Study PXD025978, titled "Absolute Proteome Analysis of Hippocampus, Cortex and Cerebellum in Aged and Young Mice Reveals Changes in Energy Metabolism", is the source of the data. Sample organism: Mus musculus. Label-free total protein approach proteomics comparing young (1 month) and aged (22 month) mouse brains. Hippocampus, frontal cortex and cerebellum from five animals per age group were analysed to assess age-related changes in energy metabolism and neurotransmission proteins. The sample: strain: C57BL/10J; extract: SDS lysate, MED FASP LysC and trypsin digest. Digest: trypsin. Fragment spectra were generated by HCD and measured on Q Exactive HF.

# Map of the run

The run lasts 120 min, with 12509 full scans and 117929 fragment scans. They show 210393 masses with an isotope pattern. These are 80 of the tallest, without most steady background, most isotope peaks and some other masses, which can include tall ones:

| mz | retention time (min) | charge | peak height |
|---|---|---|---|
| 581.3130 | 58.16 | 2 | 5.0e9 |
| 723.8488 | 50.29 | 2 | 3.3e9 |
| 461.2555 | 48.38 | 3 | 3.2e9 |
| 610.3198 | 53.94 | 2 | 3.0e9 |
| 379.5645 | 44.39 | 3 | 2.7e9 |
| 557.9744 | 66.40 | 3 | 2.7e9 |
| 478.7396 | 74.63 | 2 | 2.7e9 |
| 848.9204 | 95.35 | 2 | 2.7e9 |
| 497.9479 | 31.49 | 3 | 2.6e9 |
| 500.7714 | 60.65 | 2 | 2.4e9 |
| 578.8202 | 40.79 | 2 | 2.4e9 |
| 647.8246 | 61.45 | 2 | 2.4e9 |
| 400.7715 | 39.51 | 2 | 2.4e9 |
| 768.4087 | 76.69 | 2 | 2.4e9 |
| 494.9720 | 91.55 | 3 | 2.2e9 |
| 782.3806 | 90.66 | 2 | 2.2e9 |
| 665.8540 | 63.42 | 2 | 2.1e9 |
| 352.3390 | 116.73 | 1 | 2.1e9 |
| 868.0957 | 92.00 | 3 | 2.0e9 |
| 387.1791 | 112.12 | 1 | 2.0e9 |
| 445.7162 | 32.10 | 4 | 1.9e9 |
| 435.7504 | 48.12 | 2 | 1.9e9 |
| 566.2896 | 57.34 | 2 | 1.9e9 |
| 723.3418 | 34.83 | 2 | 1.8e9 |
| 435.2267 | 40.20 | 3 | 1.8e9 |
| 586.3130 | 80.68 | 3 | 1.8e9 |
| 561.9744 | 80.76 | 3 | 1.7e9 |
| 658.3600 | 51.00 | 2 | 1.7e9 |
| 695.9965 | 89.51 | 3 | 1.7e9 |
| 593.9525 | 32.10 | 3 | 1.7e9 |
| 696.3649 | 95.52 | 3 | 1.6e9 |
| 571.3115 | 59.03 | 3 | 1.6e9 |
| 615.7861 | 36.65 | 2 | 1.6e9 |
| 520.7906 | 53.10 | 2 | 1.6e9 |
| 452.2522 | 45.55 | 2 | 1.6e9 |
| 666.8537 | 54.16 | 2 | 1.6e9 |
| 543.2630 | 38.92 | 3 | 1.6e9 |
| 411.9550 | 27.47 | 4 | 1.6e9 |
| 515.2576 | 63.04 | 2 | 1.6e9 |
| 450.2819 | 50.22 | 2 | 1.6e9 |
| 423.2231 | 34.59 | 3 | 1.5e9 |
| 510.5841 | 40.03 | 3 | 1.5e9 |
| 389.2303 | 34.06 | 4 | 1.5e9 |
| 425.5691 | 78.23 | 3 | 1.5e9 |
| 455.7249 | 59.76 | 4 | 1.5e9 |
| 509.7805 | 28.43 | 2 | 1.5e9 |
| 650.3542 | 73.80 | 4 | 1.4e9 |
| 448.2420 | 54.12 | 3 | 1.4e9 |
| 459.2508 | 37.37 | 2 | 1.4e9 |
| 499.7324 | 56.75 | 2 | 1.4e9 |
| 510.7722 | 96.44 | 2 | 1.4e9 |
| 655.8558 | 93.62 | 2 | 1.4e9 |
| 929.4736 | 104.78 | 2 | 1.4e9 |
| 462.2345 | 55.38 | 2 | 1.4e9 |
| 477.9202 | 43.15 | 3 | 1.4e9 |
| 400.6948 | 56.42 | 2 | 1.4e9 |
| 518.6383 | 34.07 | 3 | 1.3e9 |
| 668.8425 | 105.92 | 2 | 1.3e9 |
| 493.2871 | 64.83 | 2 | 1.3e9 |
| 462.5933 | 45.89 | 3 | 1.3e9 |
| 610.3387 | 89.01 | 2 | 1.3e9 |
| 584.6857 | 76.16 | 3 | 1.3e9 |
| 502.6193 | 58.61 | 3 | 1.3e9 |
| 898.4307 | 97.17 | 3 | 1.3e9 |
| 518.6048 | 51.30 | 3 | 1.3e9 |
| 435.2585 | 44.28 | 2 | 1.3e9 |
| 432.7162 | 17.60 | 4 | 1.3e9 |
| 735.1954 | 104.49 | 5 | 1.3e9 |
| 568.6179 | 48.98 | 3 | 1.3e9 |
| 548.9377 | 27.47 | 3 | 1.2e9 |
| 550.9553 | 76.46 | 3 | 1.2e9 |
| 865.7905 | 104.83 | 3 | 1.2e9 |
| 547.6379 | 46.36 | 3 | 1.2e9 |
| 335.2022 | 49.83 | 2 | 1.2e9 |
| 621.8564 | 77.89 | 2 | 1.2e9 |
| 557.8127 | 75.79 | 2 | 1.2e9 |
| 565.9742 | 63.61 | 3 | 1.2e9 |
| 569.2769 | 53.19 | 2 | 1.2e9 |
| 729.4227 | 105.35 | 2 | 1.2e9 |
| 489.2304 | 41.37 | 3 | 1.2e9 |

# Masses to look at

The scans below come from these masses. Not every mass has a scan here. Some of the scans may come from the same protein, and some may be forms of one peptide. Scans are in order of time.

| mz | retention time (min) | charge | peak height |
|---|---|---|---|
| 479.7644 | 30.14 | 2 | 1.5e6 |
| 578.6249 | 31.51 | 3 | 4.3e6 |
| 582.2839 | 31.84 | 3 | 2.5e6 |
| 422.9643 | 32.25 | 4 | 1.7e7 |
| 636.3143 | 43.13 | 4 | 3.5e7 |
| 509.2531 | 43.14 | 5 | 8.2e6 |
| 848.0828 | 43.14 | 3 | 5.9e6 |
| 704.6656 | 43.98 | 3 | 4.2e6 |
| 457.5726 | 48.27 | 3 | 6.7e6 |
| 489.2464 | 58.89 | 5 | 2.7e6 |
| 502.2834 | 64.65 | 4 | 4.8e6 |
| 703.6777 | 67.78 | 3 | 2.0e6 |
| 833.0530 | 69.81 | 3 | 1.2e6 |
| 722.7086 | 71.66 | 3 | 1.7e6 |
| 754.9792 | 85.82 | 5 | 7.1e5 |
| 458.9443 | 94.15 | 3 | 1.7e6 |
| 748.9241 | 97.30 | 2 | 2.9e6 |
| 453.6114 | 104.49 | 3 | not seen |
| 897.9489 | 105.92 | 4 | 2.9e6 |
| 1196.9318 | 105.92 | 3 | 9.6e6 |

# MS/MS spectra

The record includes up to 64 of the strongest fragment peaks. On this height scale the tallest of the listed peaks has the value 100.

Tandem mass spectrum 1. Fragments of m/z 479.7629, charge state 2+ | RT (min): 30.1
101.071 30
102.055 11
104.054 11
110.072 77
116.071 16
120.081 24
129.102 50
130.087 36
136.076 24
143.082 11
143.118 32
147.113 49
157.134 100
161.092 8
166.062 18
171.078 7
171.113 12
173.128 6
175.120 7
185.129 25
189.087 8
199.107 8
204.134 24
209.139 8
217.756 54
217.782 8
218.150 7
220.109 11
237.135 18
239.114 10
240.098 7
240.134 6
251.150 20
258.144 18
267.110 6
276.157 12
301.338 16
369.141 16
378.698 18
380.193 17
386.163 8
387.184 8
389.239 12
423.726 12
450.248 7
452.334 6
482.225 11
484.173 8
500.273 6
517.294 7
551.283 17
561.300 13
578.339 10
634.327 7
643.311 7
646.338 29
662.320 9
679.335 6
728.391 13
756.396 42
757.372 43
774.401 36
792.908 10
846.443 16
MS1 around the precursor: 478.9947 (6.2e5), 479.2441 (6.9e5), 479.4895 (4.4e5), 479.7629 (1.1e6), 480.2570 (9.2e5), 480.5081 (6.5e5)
Marked peaks: 147.113 y1 +K, 276.157 y2 +E, 389.239 y3 +L, 517.294 y4 +Q, 646.338 y5 +E, 774.401 y6 +Q, 185.129 b2 +AL, 129.102 y1-H2O, 130.087 y1-NH3, 258.144 y2-H2O, 500.273 y4-NH3, 756.396 y6-H2O, 757.372 y6-NH3, 378.698 y6-H2O++, 157.134 a2, 101.071 immonium Q, 102.055 immonium E
Candidate sequences:
1) ALQEQLEK (confidence 0.99)
Source protein: Pinin (Pnn, O35691)

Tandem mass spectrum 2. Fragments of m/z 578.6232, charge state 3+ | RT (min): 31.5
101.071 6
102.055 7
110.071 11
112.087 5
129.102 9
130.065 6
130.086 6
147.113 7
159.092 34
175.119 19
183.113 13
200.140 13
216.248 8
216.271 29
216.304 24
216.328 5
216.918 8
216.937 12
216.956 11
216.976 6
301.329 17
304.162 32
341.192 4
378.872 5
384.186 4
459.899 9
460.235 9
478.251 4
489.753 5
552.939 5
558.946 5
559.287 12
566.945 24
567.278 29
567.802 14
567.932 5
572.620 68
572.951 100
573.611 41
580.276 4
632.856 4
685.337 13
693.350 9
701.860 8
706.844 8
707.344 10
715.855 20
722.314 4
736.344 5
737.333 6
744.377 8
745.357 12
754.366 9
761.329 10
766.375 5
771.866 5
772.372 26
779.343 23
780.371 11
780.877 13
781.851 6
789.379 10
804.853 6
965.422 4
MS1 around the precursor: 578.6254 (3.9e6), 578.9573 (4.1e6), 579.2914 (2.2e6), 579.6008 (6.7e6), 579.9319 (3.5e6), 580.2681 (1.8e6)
Marked peaks: 175.119 y1 +R, 304.162 y2 +E, 580.276 y4 +FE, 693.350 y5 +L, 489.753 y7++ +RE, 567.802 y8++ +R, 459.899 y10+++ +NE, 715.855 b11++, 780.371 b12++ +E, 559.287 y8-NH3++, 745.357 y11-NH3++, 706.844 b11-H2O++, 707.344 b11-NH3++, 771.866 b12-NH3++, 101.071 a1, 200.140 a2, 572.620 parent-H2O+++, 572.951 parent-NH3+++, 102.055 immonium E, 112.087 immonium R-NH3, 460.235 y10+++ isotope, 780.877 b12++ isotope
Candidate sequences:
1) QVENERRELFEER (confidence 0.98)
Source protein: Pinin (Pnn, O35691)

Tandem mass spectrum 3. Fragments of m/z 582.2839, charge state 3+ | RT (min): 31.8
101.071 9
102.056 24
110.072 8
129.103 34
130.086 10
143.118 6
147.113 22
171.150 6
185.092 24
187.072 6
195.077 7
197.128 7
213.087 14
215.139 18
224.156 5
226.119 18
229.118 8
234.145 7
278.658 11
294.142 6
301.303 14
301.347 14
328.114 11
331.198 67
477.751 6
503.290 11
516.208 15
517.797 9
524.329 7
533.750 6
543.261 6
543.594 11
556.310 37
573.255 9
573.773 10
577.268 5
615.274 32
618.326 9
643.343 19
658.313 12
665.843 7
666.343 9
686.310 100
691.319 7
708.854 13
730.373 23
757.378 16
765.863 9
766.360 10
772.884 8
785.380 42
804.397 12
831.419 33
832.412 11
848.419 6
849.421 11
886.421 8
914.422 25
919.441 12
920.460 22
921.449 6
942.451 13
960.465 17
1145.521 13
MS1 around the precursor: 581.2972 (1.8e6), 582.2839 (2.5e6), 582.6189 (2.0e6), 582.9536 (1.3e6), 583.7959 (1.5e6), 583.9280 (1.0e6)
Marked peaks: 147.113 y1 +K, 234.145 y2 +S, 331.198 y3 +P, 556.310 y5 +PQ, 278.658 y5++, 643.343 y6 +S, 730.373 y7 +S, 831.419 y8 +T, 960.465 y9 +E, 516.208 b4, 615.274 b5 +V, 686.310 b6 +A, 785.380 b7 +V, 914.422 b8 +E, 129.103 y1-H2O, 130.086 y1-NH3, 942.451 y9-H2O, 658.313 a6, 185.092 internal SP, 226.119 internal PQ, 229.118 internal EV, 101.071 immonium Q, 102.056 immonium E
Candidate sequences:
1) DRDEVAVETSSPQPSK (confidence 0.99)
Source protein: CBP80/20-dependent translation initiation factor (Ctif, Q6PEE2)

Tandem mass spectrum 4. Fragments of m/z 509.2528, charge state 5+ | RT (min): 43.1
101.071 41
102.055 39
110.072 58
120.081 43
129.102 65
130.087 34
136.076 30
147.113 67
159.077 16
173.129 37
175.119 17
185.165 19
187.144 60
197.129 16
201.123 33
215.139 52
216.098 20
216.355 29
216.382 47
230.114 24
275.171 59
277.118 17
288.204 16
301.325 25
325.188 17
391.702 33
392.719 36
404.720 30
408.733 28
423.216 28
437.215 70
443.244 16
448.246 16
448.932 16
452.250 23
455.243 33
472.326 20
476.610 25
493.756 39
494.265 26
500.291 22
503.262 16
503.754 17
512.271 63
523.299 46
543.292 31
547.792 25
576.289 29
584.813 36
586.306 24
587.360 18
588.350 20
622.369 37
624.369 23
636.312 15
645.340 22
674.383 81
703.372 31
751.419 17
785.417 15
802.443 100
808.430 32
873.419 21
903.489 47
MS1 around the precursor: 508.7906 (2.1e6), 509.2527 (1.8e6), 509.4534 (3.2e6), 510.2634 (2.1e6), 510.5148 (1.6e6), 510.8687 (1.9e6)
Marked peaks: 147.113 y1 +K, 523.299 y4 +YRG, 622.369 y5 +V, 751.419 y6 +E, 808.430 y7 +G, 404.720 y7++, 455.243 y8++ +T, 512.271 y9++ +N, 873.419 b8, 437.215 b8++, 493.756 b9++ +I, 543.292 b10++ +V, 129.102 y1-H2O, 130.087 y1-NH3, 503.262 y9-H2O++, 503.754 y9-NH3++, 584.813 b11-H2O++, 636.312 b12-H2O++, 185.165 a2, 102.055 immonium E, 110.072 immonium H, 136.076 immonium Y
Candidate sequences:
1) VLHEAEGHIVTCETNTGEVYRGK (confidence 0.90)
Source protein: Small nuclear ribonucleoprotein Sm D3 (Snrpd3, P62320)

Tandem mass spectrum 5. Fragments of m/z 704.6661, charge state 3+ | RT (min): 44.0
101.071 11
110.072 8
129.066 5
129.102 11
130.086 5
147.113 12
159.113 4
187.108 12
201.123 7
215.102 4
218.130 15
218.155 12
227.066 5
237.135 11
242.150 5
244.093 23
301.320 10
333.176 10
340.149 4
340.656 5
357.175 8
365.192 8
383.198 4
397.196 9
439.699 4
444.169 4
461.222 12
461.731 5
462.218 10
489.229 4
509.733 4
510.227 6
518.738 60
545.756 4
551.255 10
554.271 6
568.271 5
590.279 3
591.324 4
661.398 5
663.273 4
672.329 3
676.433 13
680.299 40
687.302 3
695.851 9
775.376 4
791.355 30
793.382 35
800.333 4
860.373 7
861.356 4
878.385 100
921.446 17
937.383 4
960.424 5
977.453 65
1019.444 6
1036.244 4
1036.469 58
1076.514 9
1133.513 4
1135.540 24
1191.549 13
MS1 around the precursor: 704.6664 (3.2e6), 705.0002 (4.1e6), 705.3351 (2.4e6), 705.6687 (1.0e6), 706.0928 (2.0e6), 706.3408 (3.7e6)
Marked peaks: 147.113 y1 +K, 333.176 y3 +DA, 462.218 y4 +E, 590.279 y5 +Q, 791.355 y7 +SN, 878.385 y8 +S, 439.699 y8++, 977.453 y9 +V, 489.229 y9++, 1076.514 y10 +V, 1191.549 y11 +D, 237.135 b2 +VH, 365.192 b3 +Q, 551.255 b5 +GE, 680.299 b6 +E, 340.656 b6++, 793.382 b7 +L, 397.196 b7++, 921.446 b8 +Q, 461.222 b8++, 1036.469 b9 +D, 518.738 b9++, 1135.540 b10 +V, 568.271 b10++, 129.102 y1-H2O, 130.086 y1-NH3, 201.123 y2-NH3, 687.302 y6-NH3, 860.373 y8-H2O, 861.356 y8-NH3, 960.424 y9-NH3, 663.273 b6-NH3, 775.376 b7-H2O, 1019.444 b9-NH3, 509.733 b9-H2O++, 510.227 b9-NH3++, 159.113 internal VS-CO, 187.108 internal VS, 215.102 internal DV, 242.150 internal LQ, 244.093 internal QD, 357.175 internal LQD, 444.169 internal QGEE, 101.071 immonium Q, 110.072 immonium H
Candidate sequences:
1) VHQGEELQDVVSSNQEDAK (confidence 0.99)
Source protein: Solute carrier family 26 member 6 (Slc26a6, Q8CIW6)

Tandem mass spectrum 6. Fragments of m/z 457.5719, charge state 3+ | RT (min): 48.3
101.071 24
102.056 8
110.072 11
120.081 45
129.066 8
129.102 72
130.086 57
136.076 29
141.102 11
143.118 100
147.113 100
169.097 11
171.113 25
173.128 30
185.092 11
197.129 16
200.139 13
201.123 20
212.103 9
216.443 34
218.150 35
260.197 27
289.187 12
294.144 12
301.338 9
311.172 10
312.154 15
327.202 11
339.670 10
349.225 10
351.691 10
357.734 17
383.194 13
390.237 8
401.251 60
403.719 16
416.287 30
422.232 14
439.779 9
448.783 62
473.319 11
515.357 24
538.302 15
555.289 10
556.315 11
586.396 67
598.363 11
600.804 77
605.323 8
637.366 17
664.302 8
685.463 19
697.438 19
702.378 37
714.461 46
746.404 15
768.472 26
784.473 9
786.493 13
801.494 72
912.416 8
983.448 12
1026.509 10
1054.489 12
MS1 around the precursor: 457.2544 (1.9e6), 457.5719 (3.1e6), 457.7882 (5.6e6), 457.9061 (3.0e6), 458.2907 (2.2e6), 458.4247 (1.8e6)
Marked peaks: 147.113 y1 +K, 218.150 y2 +A, 289.187 y3 +A, 390.237 y4 +T, 600.804 y11++, 171.113 b2 +AV, 129.102 y1-H2O, 130.086 y1-NH3, 200.139 y2-H2O, 201.123 y2-NH3, 143.118 a2, 120.081 immonium F
Candidate sequences:
1) AVSDRSFAFTAAK (confidence 0.90)
Source protein: CBP80/20-dependent translation initiation factor (Ctif, Q6PEE2)

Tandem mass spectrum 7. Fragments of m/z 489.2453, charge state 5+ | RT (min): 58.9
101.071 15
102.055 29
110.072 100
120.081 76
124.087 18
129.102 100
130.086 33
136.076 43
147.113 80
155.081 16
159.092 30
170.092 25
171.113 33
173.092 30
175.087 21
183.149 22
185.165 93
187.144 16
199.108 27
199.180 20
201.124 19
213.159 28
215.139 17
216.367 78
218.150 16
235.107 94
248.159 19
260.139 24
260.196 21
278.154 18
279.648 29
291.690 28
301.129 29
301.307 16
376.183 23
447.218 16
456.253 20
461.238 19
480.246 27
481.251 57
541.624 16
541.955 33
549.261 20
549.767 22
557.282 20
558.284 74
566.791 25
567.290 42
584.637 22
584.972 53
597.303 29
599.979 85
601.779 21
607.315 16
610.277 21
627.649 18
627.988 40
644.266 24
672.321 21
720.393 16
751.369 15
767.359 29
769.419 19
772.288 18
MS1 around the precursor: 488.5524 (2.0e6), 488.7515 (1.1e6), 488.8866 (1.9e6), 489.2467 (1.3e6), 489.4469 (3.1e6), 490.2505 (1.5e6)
Marked peaks: 147.113 y1 +K, 248.159 y2 +T, 456.253 y4 +AH, 769.419 y7 +AEI, 566.791 y10++ +PHE, 213.159 b2 +VL, 129.102 y1-H2O, 130.086 y1-NH3, 672.321 y12-NH3++, 185.165 a2, 101.071 immonium Q, 102.055 immonium E, 110.072 immonium H, 136.076 immonium Y, 159.092 immonium W
Candidate sequences:
1) VLPTWQGYHPMPHEAEIAHTK (confidence 0.90)
Source protein: CBP80/20-dependent translation initiation factor (Ctif, Q6PEE2)

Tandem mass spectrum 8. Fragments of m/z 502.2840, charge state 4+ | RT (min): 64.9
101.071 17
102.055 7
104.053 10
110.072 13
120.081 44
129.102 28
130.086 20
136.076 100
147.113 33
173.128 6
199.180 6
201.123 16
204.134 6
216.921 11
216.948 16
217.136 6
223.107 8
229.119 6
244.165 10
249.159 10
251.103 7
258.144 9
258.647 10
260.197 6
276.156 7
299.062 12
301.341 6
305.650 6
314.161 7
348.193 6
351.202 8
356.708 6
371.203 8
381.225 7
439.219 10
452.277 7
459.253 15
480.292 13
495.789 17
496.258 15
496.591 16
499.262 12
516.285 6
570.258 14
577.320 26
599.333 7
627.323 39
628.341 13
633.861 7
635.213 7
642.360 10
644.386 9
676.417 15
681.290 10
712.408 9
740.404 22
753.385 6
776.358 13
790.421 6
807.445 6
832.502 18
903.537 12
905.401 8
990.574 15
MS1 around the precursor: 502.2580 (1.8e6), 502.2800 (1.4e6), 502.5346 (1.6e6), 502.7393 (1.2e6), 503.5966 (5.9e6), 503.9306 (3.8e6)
Marked peaks: 147.113 y1 +K, 244.165 y2 +P, 676.417 y5 +YRL, 832.502 y7 +GV, 903.537 y8 +A, 452.277 y8++, 990.574 y9 +S, 495.789 y9++, 577.320 y10++ +Y, 633.861 y11++ +I, 371.203 b3 +VRD, 499.262 b4 +Q, 627.323 b5 +Q, 314.161 b5++, 740.404 b6 +L, 129.102 y1-H2O, 130.086 y1-NH3, 120.081 b2-NH3++, 305.650 b5-NH3++, 712.408 a6, 223.107 internal YS-CO, 251.103 internal YS, 101.071 immonium Q, 136.076 immonium Y
Candidate sequences:
1) VRDQQLIYSAGVYRLPK (confidence 0.99)
Source protein: Anaphase-promoting complex subunit 2 (Anapc2, Q8BZQ7)

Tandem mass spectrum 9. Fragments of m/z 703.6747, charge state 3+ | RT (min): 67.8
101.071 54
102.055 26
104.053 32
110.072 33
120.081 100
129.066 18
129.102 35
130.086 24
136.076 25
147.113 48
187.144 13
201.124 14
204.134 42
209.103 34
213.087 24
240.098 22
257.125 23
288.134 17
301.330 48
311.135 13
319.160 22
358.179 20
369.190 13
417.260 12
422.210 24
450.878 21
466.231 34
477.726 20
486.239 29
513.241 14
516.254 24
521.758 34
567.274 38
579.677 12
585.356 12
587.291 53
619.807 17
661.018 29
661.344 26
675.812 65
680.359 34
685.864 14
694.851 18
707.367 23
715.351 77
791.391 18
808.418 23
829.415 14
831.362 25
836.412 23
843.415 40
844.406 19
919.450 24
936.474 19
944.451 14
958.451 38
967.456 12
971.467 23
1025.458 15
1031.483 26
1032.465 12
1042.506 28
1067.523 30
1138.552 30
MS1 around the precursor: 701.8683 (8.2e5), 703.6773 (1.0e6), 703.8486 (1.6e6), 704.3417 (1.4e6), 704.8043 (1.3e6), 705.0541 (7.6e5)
Marked peaks: 147.113 y1 +K, 204.134 y2 +G, 319.160 y3 +D, 466.231 y4 +F, 567.274 y5 +T, 680.359 y6 +L, 808.418 y7 +Q, 936.474 y8 +Q, 1067.523 y9 +M, 1138.552 y10 +A, 369.190 b3 +RPD, 516.254 b4 +F, 587.291 b5 +A, 715.351 b6 +Q, 358.179 b6++, 843.415 b7 +Q, 422.210 b7++, 971.467 b8 +Q, 486.239 b8++, 1042.506 b9 +A, 521.758 b9++, 129.102 y1-H2O, 130.086 y1-NH3, 791.391 y7-NH3, 919.450 y8-NH3, 477.726 b8-NH3++, 513.241 b9-NH3++, 944.451 b16-H2O++, 213.087 internal PD, 257.125 internal QQ, 101.071 immonium Q, 104.053 immonium M, 120.081 immonium F
Candidate sequences:
1) RPDFAQQQAMQQLTFDGK (confidence 0.99)
Source protein: pre-mRNA 3' end processing protein WDR33 (Wdr33, Q8K4P0)

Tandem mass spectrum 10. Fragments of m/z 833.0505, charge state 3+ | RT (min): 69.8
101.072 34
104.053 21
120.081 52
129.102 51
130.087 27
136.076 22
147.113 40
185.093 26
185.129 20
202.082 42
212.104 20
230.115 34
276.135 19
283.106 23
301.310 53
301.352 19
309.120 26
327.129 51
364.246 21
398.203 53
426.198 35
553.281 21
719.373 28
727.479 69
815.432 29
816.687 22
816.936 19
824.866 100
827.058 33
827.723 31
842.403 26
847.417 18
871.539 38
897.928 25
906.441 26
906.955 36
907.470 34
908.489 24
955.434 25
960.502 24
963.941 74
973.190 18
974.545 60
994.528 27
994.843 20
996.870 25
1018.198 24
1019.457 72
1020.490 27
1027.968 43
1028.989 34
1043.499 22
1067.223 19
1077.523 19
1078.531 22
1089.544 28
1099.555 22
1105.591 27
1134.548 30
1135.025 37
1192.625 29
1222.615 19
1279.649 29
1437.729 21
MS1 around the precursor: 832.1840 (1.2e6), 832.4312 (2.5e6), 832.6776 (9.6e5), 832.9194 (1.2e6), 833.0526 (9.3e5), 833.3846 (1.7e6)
Marked peaks: 147.113 y1 +K, 727.479 y6, 364.246 y6++, 871.539 y8 +GS, 974.545 y9 +C, 1105.591 y10 +M, 1192.625 y11 +S, 1279.649 y12 +S, 1437.729 y14 +SA, 719.373 y14++, 842.403 y16++ +MD, 906.441 y17++ +Q, 963.941 y18++ +D, 1027.968 y19++ +Q, 1077.523 y20++ +V, 230.115 b2 +QT, 129.102 y1-H2O, 130.087 y1-NH3, 897.928 y17-NH3++, 955.434 y18-NH3++, 1019.457 y19-NH3++, 212.104 b2-H2O, 327.129 b3-NH3, 426.198 b4-NH3, 553.281 b5-H2O, 101.072 a1, 827.058 parent-H2O+++, 185.093 internal SP, 104.053 immonium M
Candidate sequences:
1) QTNVQDQMDSASSMCGSPLIRTK (confidence 0.99)
Source protein: Sorting nexin-16 (Snx16, Q8C080)

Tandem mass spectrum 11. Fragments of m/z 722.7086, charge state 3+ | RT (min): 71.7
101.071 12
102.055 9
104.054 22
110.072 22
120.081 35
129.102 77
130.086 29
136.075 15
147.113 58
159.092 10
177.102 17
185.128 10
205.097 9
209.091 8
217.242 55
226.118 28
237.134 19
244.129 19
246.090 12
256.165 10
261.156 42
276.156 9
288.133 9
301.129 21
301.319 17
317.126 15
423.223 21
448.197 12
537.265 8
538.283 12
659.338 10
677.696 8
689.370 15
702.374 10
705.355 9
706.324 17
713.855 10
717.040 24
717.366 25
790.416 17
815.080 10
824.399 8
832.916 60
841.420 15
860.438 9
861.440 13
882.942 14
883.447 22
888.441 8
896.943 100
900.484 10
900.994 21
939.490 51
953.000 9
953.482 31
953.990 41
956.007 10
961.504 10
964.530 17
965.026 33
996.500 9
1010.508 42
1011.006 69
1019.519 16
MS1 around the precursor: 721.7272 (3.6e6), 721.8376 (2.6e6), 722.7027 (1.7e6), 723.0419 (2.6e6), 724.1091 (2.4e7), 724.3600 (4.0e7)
Marked peaks: 147.113 y1 +K, 261.156 y2 +N, 702.374 y6, 246.090 b2 +MN, 317.126 b3 +A, 706.324 b6 +LFE, 538.283 b9++ +GRR, 659.338 b11++ +IE, 832.916 b14++ +FAE, 896.943 b15++ +Q, 953.482 b16++ +I, 1010.508 b17++ +N, 129.102 y1-H2O, 130.086 y1-NH3, 244.129 y2-NH3, 860.438 y14-NH3++, 824.399 b14-NH3++, 888.441 b15-NH3++, 717.040 parent-NH3+++, 101.071 immonium Q, 102.055 immonium E, 104.054 immonium M, 120.081 immonium F, 953.990 b16++ isotope, 1011.006 b17++ isotope
Candidate sequences:
1) MNALFEGRRIEFAEQINK (confidence 0.99)
Source protein: Pinin (Pnn, O35691)

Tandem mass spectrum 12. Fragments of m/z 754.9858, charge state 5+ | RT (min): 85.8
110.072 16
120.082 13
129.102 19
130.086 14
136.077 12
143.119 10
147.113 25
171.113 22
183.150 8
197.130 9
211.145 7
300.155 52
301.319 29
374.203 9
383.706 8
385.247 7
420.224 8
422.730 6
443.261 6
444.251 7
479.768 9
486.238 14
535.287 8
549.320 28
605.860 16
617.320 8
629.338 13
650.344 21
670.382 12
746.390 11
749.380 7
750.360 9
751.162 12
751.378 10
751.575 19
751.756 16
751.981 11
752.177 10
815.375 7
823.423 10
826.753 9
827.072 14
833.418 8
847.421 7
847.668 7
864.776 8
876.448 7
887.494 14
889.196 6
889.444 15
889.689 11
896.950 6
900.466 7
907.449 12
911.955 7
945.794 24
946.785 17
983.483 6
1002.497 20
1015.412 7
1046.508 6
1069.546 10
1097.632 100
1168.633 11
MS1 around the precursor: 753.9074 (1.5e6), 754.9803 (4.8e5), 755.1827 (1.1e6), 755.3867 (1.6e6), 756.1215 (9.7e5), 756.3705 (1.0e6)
Marked peaks: 147.113 y1 +K, 443.261 y5, 629.338 y6 +W, 383.706 y7++ +H, 823.423 y8 +G, 896.950 y16++, 486.238 b7++, 750.360 b11++, 826.753 b19+++, 907.449 b21+++ +LE, 945.794 b22+++ +D, 983.483 b23+++ +L, 1002.497 b24+++ +G, 129.102 y1-H2O, 130.086 y1-NH3, 749.380 y7-NH3, 751.378 parent-H2O^5, 751.575 parent-NH3^5, 110.072 immonium H, 136.077 immonium Y
Candidate sequences:
1) [Acetyl]-MELQRRDYHVERPLLNQEQLEDLGHWGPAAK (confidence 0.90)
Source protein: Solute carrier family 26 member 6 (Slc26a6, Q8CIW6)

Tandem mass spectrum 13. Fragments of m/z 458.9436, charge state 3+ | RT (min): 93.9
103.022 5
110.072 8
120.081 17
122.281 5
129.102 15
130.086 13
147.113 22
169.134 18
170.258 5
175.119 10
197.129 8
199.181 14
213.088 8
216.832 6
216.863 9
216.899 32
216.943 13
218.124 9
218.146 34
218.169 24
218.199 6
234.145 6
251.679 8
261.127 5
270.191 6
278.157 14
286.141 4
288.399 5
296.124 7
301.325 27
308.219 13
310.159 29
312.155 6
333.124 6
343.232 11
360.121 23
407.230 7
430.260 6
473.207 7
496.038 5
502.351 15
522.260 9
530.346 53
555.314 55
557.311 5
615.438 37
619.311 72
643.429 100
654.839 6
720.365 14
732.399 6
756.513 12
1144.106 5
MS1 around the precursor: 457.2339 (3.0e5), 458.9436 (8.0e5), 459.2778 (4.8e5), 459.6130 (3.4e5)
Marked peaks: 147.113 y1 +K, 407.230 y3 +M[Oxidation]L, 522.260 y4 +D, 619.311 y5 +P, 310.159 y5++, 732.399 y6 +L, 270.191 b2 +IR, 530.346 b4 +FL, 643.429 b5 +I, 756.513 b6 +L, 129.102 y1-H2O, 130.086 y1-NH3, 343.232 y3-CH4SO, 555.314 y5-CH4SO, 502.351 a4, 615.438 a5, 360.121 internal PDM[Oxidation], 473.207 internal LPDM[Oxidation], 120.081 immonium F
Candidate sequences:
1) IRFLILPDM[Oxidation]LK (confidence 0.99)
Source protein: Small nuclear ribonucleoprotein Sm D3 (Snrpd3, P62320)

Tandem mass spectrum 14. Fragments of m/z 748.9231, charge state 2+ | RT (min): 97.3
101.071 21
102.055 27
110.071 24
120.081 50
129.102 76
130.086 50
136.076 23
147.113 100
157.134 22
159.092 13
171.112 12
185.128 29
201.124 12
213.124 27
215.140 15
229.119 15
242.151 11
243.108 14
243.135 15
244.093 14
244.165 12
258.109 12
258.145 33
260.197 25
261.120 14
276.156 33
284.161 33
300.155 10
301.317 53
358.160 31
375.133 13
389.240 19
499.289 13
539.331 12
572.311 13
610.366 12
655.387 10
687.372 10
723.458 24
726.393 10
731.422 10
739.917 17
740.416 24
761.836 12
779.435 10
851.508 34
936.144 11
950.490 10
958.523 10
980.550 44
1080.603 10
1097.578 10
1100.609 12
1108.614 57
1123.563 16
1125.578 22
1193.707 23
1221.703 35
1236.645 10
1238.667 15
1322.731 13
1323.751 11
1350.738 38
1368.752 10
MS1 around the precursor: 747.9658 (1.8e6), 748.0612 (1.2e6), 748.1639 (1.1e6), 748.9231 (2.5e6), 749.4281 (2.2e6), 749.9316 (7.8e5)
Against scan 1, this peptide measures about 538.32 Da heavier. Shared peaks include scan 1's y1, y2 and y3. Moved by the same mass: that scan's b2 to 723.458 (b7 here).
Marked peaks: 147.113 y1 +K, 276.156 y2 +E, 389.240 y3 +L, 958.523 y8, 213.124 b2 +[Acetyl]-AV, 284.161 b3 +A, 539.331 b5 +VR, 610.366 b6 +A, 723.458 b7 +L, 851.508 b8 +Q, 980.550 b9 +E, 1108.614 b10 +Q, 1221.703 b11 +L, 1350.738 b12 +E, 129.102 y1-H2O, 130.086 y1-NH3, 258.145 y2-H2O, 499.289 y4-H2O, 185.128 a2, 1193.707 a11, 739.917 parent-H2O++, 740.416 parent-NH3++, 171.112 internal VA, 215.140 internal LE-CO, 242.151 internal LQ, 243.135 internal LE, 258.109 internal QE, 101.071 immonium Q, 102.055 immonium E
Candidate sequences:
1) [Acetyl]-AVAVRALQEQLEK (confidence 0.99)
Source protein: Pinin (Pnn, O35691)

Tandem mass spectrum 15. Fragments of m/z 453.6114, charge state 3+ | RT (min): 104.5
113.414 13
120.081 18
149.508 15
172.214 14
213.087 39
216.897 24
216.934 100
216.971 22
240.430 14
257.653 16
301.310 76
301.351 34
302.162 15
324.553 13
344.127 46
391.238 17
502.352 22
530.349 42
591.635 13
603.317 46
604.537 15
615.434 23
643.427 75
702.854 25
Against scan 13, this peptide measures about 16.00 Da lighter. The peaks in common include scan 13's b4 and b5. Shifted by that mass, divided by the ion's charge: scan 13's y3 to 391.238, y5 to 603.317, y5++ to 302.162.
Marked peaks: 391.238 y3 +MLK, 603.317 y5 +PD, 302.162 y5++, 530.349 b4, 643.427 b5 +I, 502.352 a4, 615.434 a5, 344.127 internal PDM, 120.081 immonium F
Candidate sequences:
1) IRFLILPDMLK (confidence 0.90)
Source protein: Small nuclear ribonucleoprotein Sm D3 (Snrpd3, P62320)

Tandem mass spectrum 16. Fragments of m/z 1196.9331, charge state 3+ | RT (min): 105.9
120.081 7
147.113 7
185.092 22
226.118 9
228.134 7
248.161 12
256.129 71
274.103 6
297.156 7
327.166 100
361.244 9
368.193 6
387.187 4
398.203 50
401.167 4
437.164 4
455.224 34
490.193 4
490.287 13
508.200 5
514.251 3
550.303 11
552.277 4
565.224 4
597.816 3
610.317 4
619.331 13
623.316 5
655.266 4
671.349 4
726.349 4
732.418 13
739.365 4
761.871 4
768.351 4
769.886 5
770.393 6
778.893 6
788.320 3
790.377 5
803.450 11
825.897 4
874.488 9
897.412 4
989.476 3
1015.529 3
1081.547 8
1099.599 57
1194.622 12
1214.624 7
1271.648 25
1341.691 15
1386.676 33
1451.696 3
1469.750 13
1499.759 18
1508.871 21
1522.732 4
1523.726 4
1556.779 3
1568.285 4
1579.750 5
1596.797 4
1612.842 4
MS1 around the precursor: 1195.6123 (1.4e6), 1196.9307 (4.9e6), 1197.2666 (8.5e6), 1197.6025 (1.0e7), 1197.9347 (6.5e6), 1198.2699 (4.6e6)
Marked peaks: 147.113 y1 +K, 248.161 y2 +T, 361.244 y3 +L, 490.287 y4 +E, 619.331 y5 +E, 732.418 y6 +L, 803.450 y7 +A, 874.488 y8 +A, 1099.599 y10 +PQ, 550.303 y10++, 1214.624 y11 +D, 1271.648 y12 +G, 1386.676 y13 +D, 1499.759 y14 +I, 1612.842 y15 +L, 185.092 b2 +[Acetyl]-AA, 256.129 b3 +A, 327.166 b4 +A, 398.203 b5 +A, 455.224 b6 +G, 552.277 b7 +P, 623.316 b8 +A, 1081.547 b12, 1194.622 b13 +L, 597.816 b13++, 1341.691 b14 +F, 671.349 b14++, 1469.750 b15 +Q, 1556.779 b16 +S, 778.893 b16++, 769.886 b16-H2O++, 228.134 a3, 226.118 internal PQ, 274.103 internal SDA, 297.156 internal PQA, 368.193 internal PQAA, 387.187 internal SDAL, 401.167 internal IDGD, 437.164 internal SFSD, 610.317 internal PQAALE, 120.081 immonium F, 770.393 b16-H2O++ isotope
Candidate sequences:
1) [Acetyl]-AAAAAGPASSQRLFQSFSDALIDGDPQAALEELTK (confidence 0.99)
Source protein: Protein SGT1 homolog (Sugt1, Q9CX34)

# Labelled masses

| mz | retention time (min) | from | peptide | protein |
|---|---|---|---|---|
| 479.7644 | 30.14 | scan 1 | ALQEQLEK | Pnn |
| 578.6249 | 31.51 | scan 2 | QVENERRELFEER | Pnn |
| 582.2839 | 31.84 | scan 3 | DRDEVAVETSSPQPSK | Ctif |
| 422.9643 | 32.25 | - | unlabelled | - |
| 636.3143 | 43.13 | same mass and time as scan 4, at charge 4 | VLHEAEGHIVTCETNTGEVYRGK | Snrpd3 |
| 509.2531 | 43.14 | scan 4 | VLHEAEGHIVTCETNTGEVYRGK | Snrpd3 |
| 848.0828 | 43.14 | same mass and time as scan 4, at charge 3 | VLHEAEGHIVTCETNTGEVYRGK | Snrpd3 |
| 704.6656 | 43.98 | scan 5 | VHQGEELQDVVSSNQEDAK | Slc26a6 |
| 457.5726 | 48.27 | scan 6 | AVSDRSFAFTAAK | Ctif |
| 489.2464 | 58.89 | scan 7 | VLPTWQGYHPMPHEAEIAHTK | Ctif |
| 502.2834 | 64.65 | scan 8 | VRDQQLIYSAGVYRLPK | Anapc2 |
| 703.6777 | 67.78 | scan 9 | RPDFAQQQAMQQLTFDGK | Wdr33 |
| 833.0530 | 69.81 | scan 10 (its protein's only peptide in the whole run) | QTNVQDQMDSASSMCGSPLIRTK | Snx16 (rests on one peptide) |
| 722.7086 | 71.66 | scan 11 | MNALFEGRRIEFAEQINK | Pnn |
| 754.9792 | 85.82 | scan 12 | [Acetyl]-MELQRRDYHVERPLLNQEQLEDLGHWGPAAK | Slc26a6 |
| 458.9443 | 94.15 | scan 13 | IRFLILPDM[Oxidation]LK | Snrpd3 |
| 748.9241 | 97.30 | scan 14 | [Acetyl]-AVAVRALQEQLEK | Pnn |
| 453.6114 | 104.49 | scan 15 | IRFLILPDMLK | Snrpd3 |
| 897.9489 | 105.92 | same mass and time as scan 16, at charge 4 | [Acetyl]-AAAAAGPASSQRLFQSFSDALIDGDPQAALEELTK | Sugt1 |
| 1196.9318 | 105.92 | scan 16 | [Acetyl]-AAAAAGPASSQRLFQSFSDALIDGDPQAALEELTK | Sugt1 |

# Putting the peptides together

- Scans 1, 2, 11 and 14: 4 peptides of Pinin (Pnn, O35691). These scans cover residues 2-14, 186-198 and 262-279 of its 725 residues.
- Scans 3, 6 and 7: 3 peptides of CBP80/20-dependent translation initiation factor (Ctif, Q6PEE2). These scans cover residues 164-184, 358-373 and 423-435 of its 600 residues.
- Scans 4, 13 and 15: 2 peptides of Small nuclear ribonucleoprotein Sm D3 (Snrpd3, P62320). These scans cover residues 9-31 and 68-78 of its 126 residues.
- Scans 5 and 12: 2 peptides of Solute carrier family 26 member 6 (Slc26a6, Q8CIW6). These scans cover residues 24-54 and 632-650 of its 758 residues.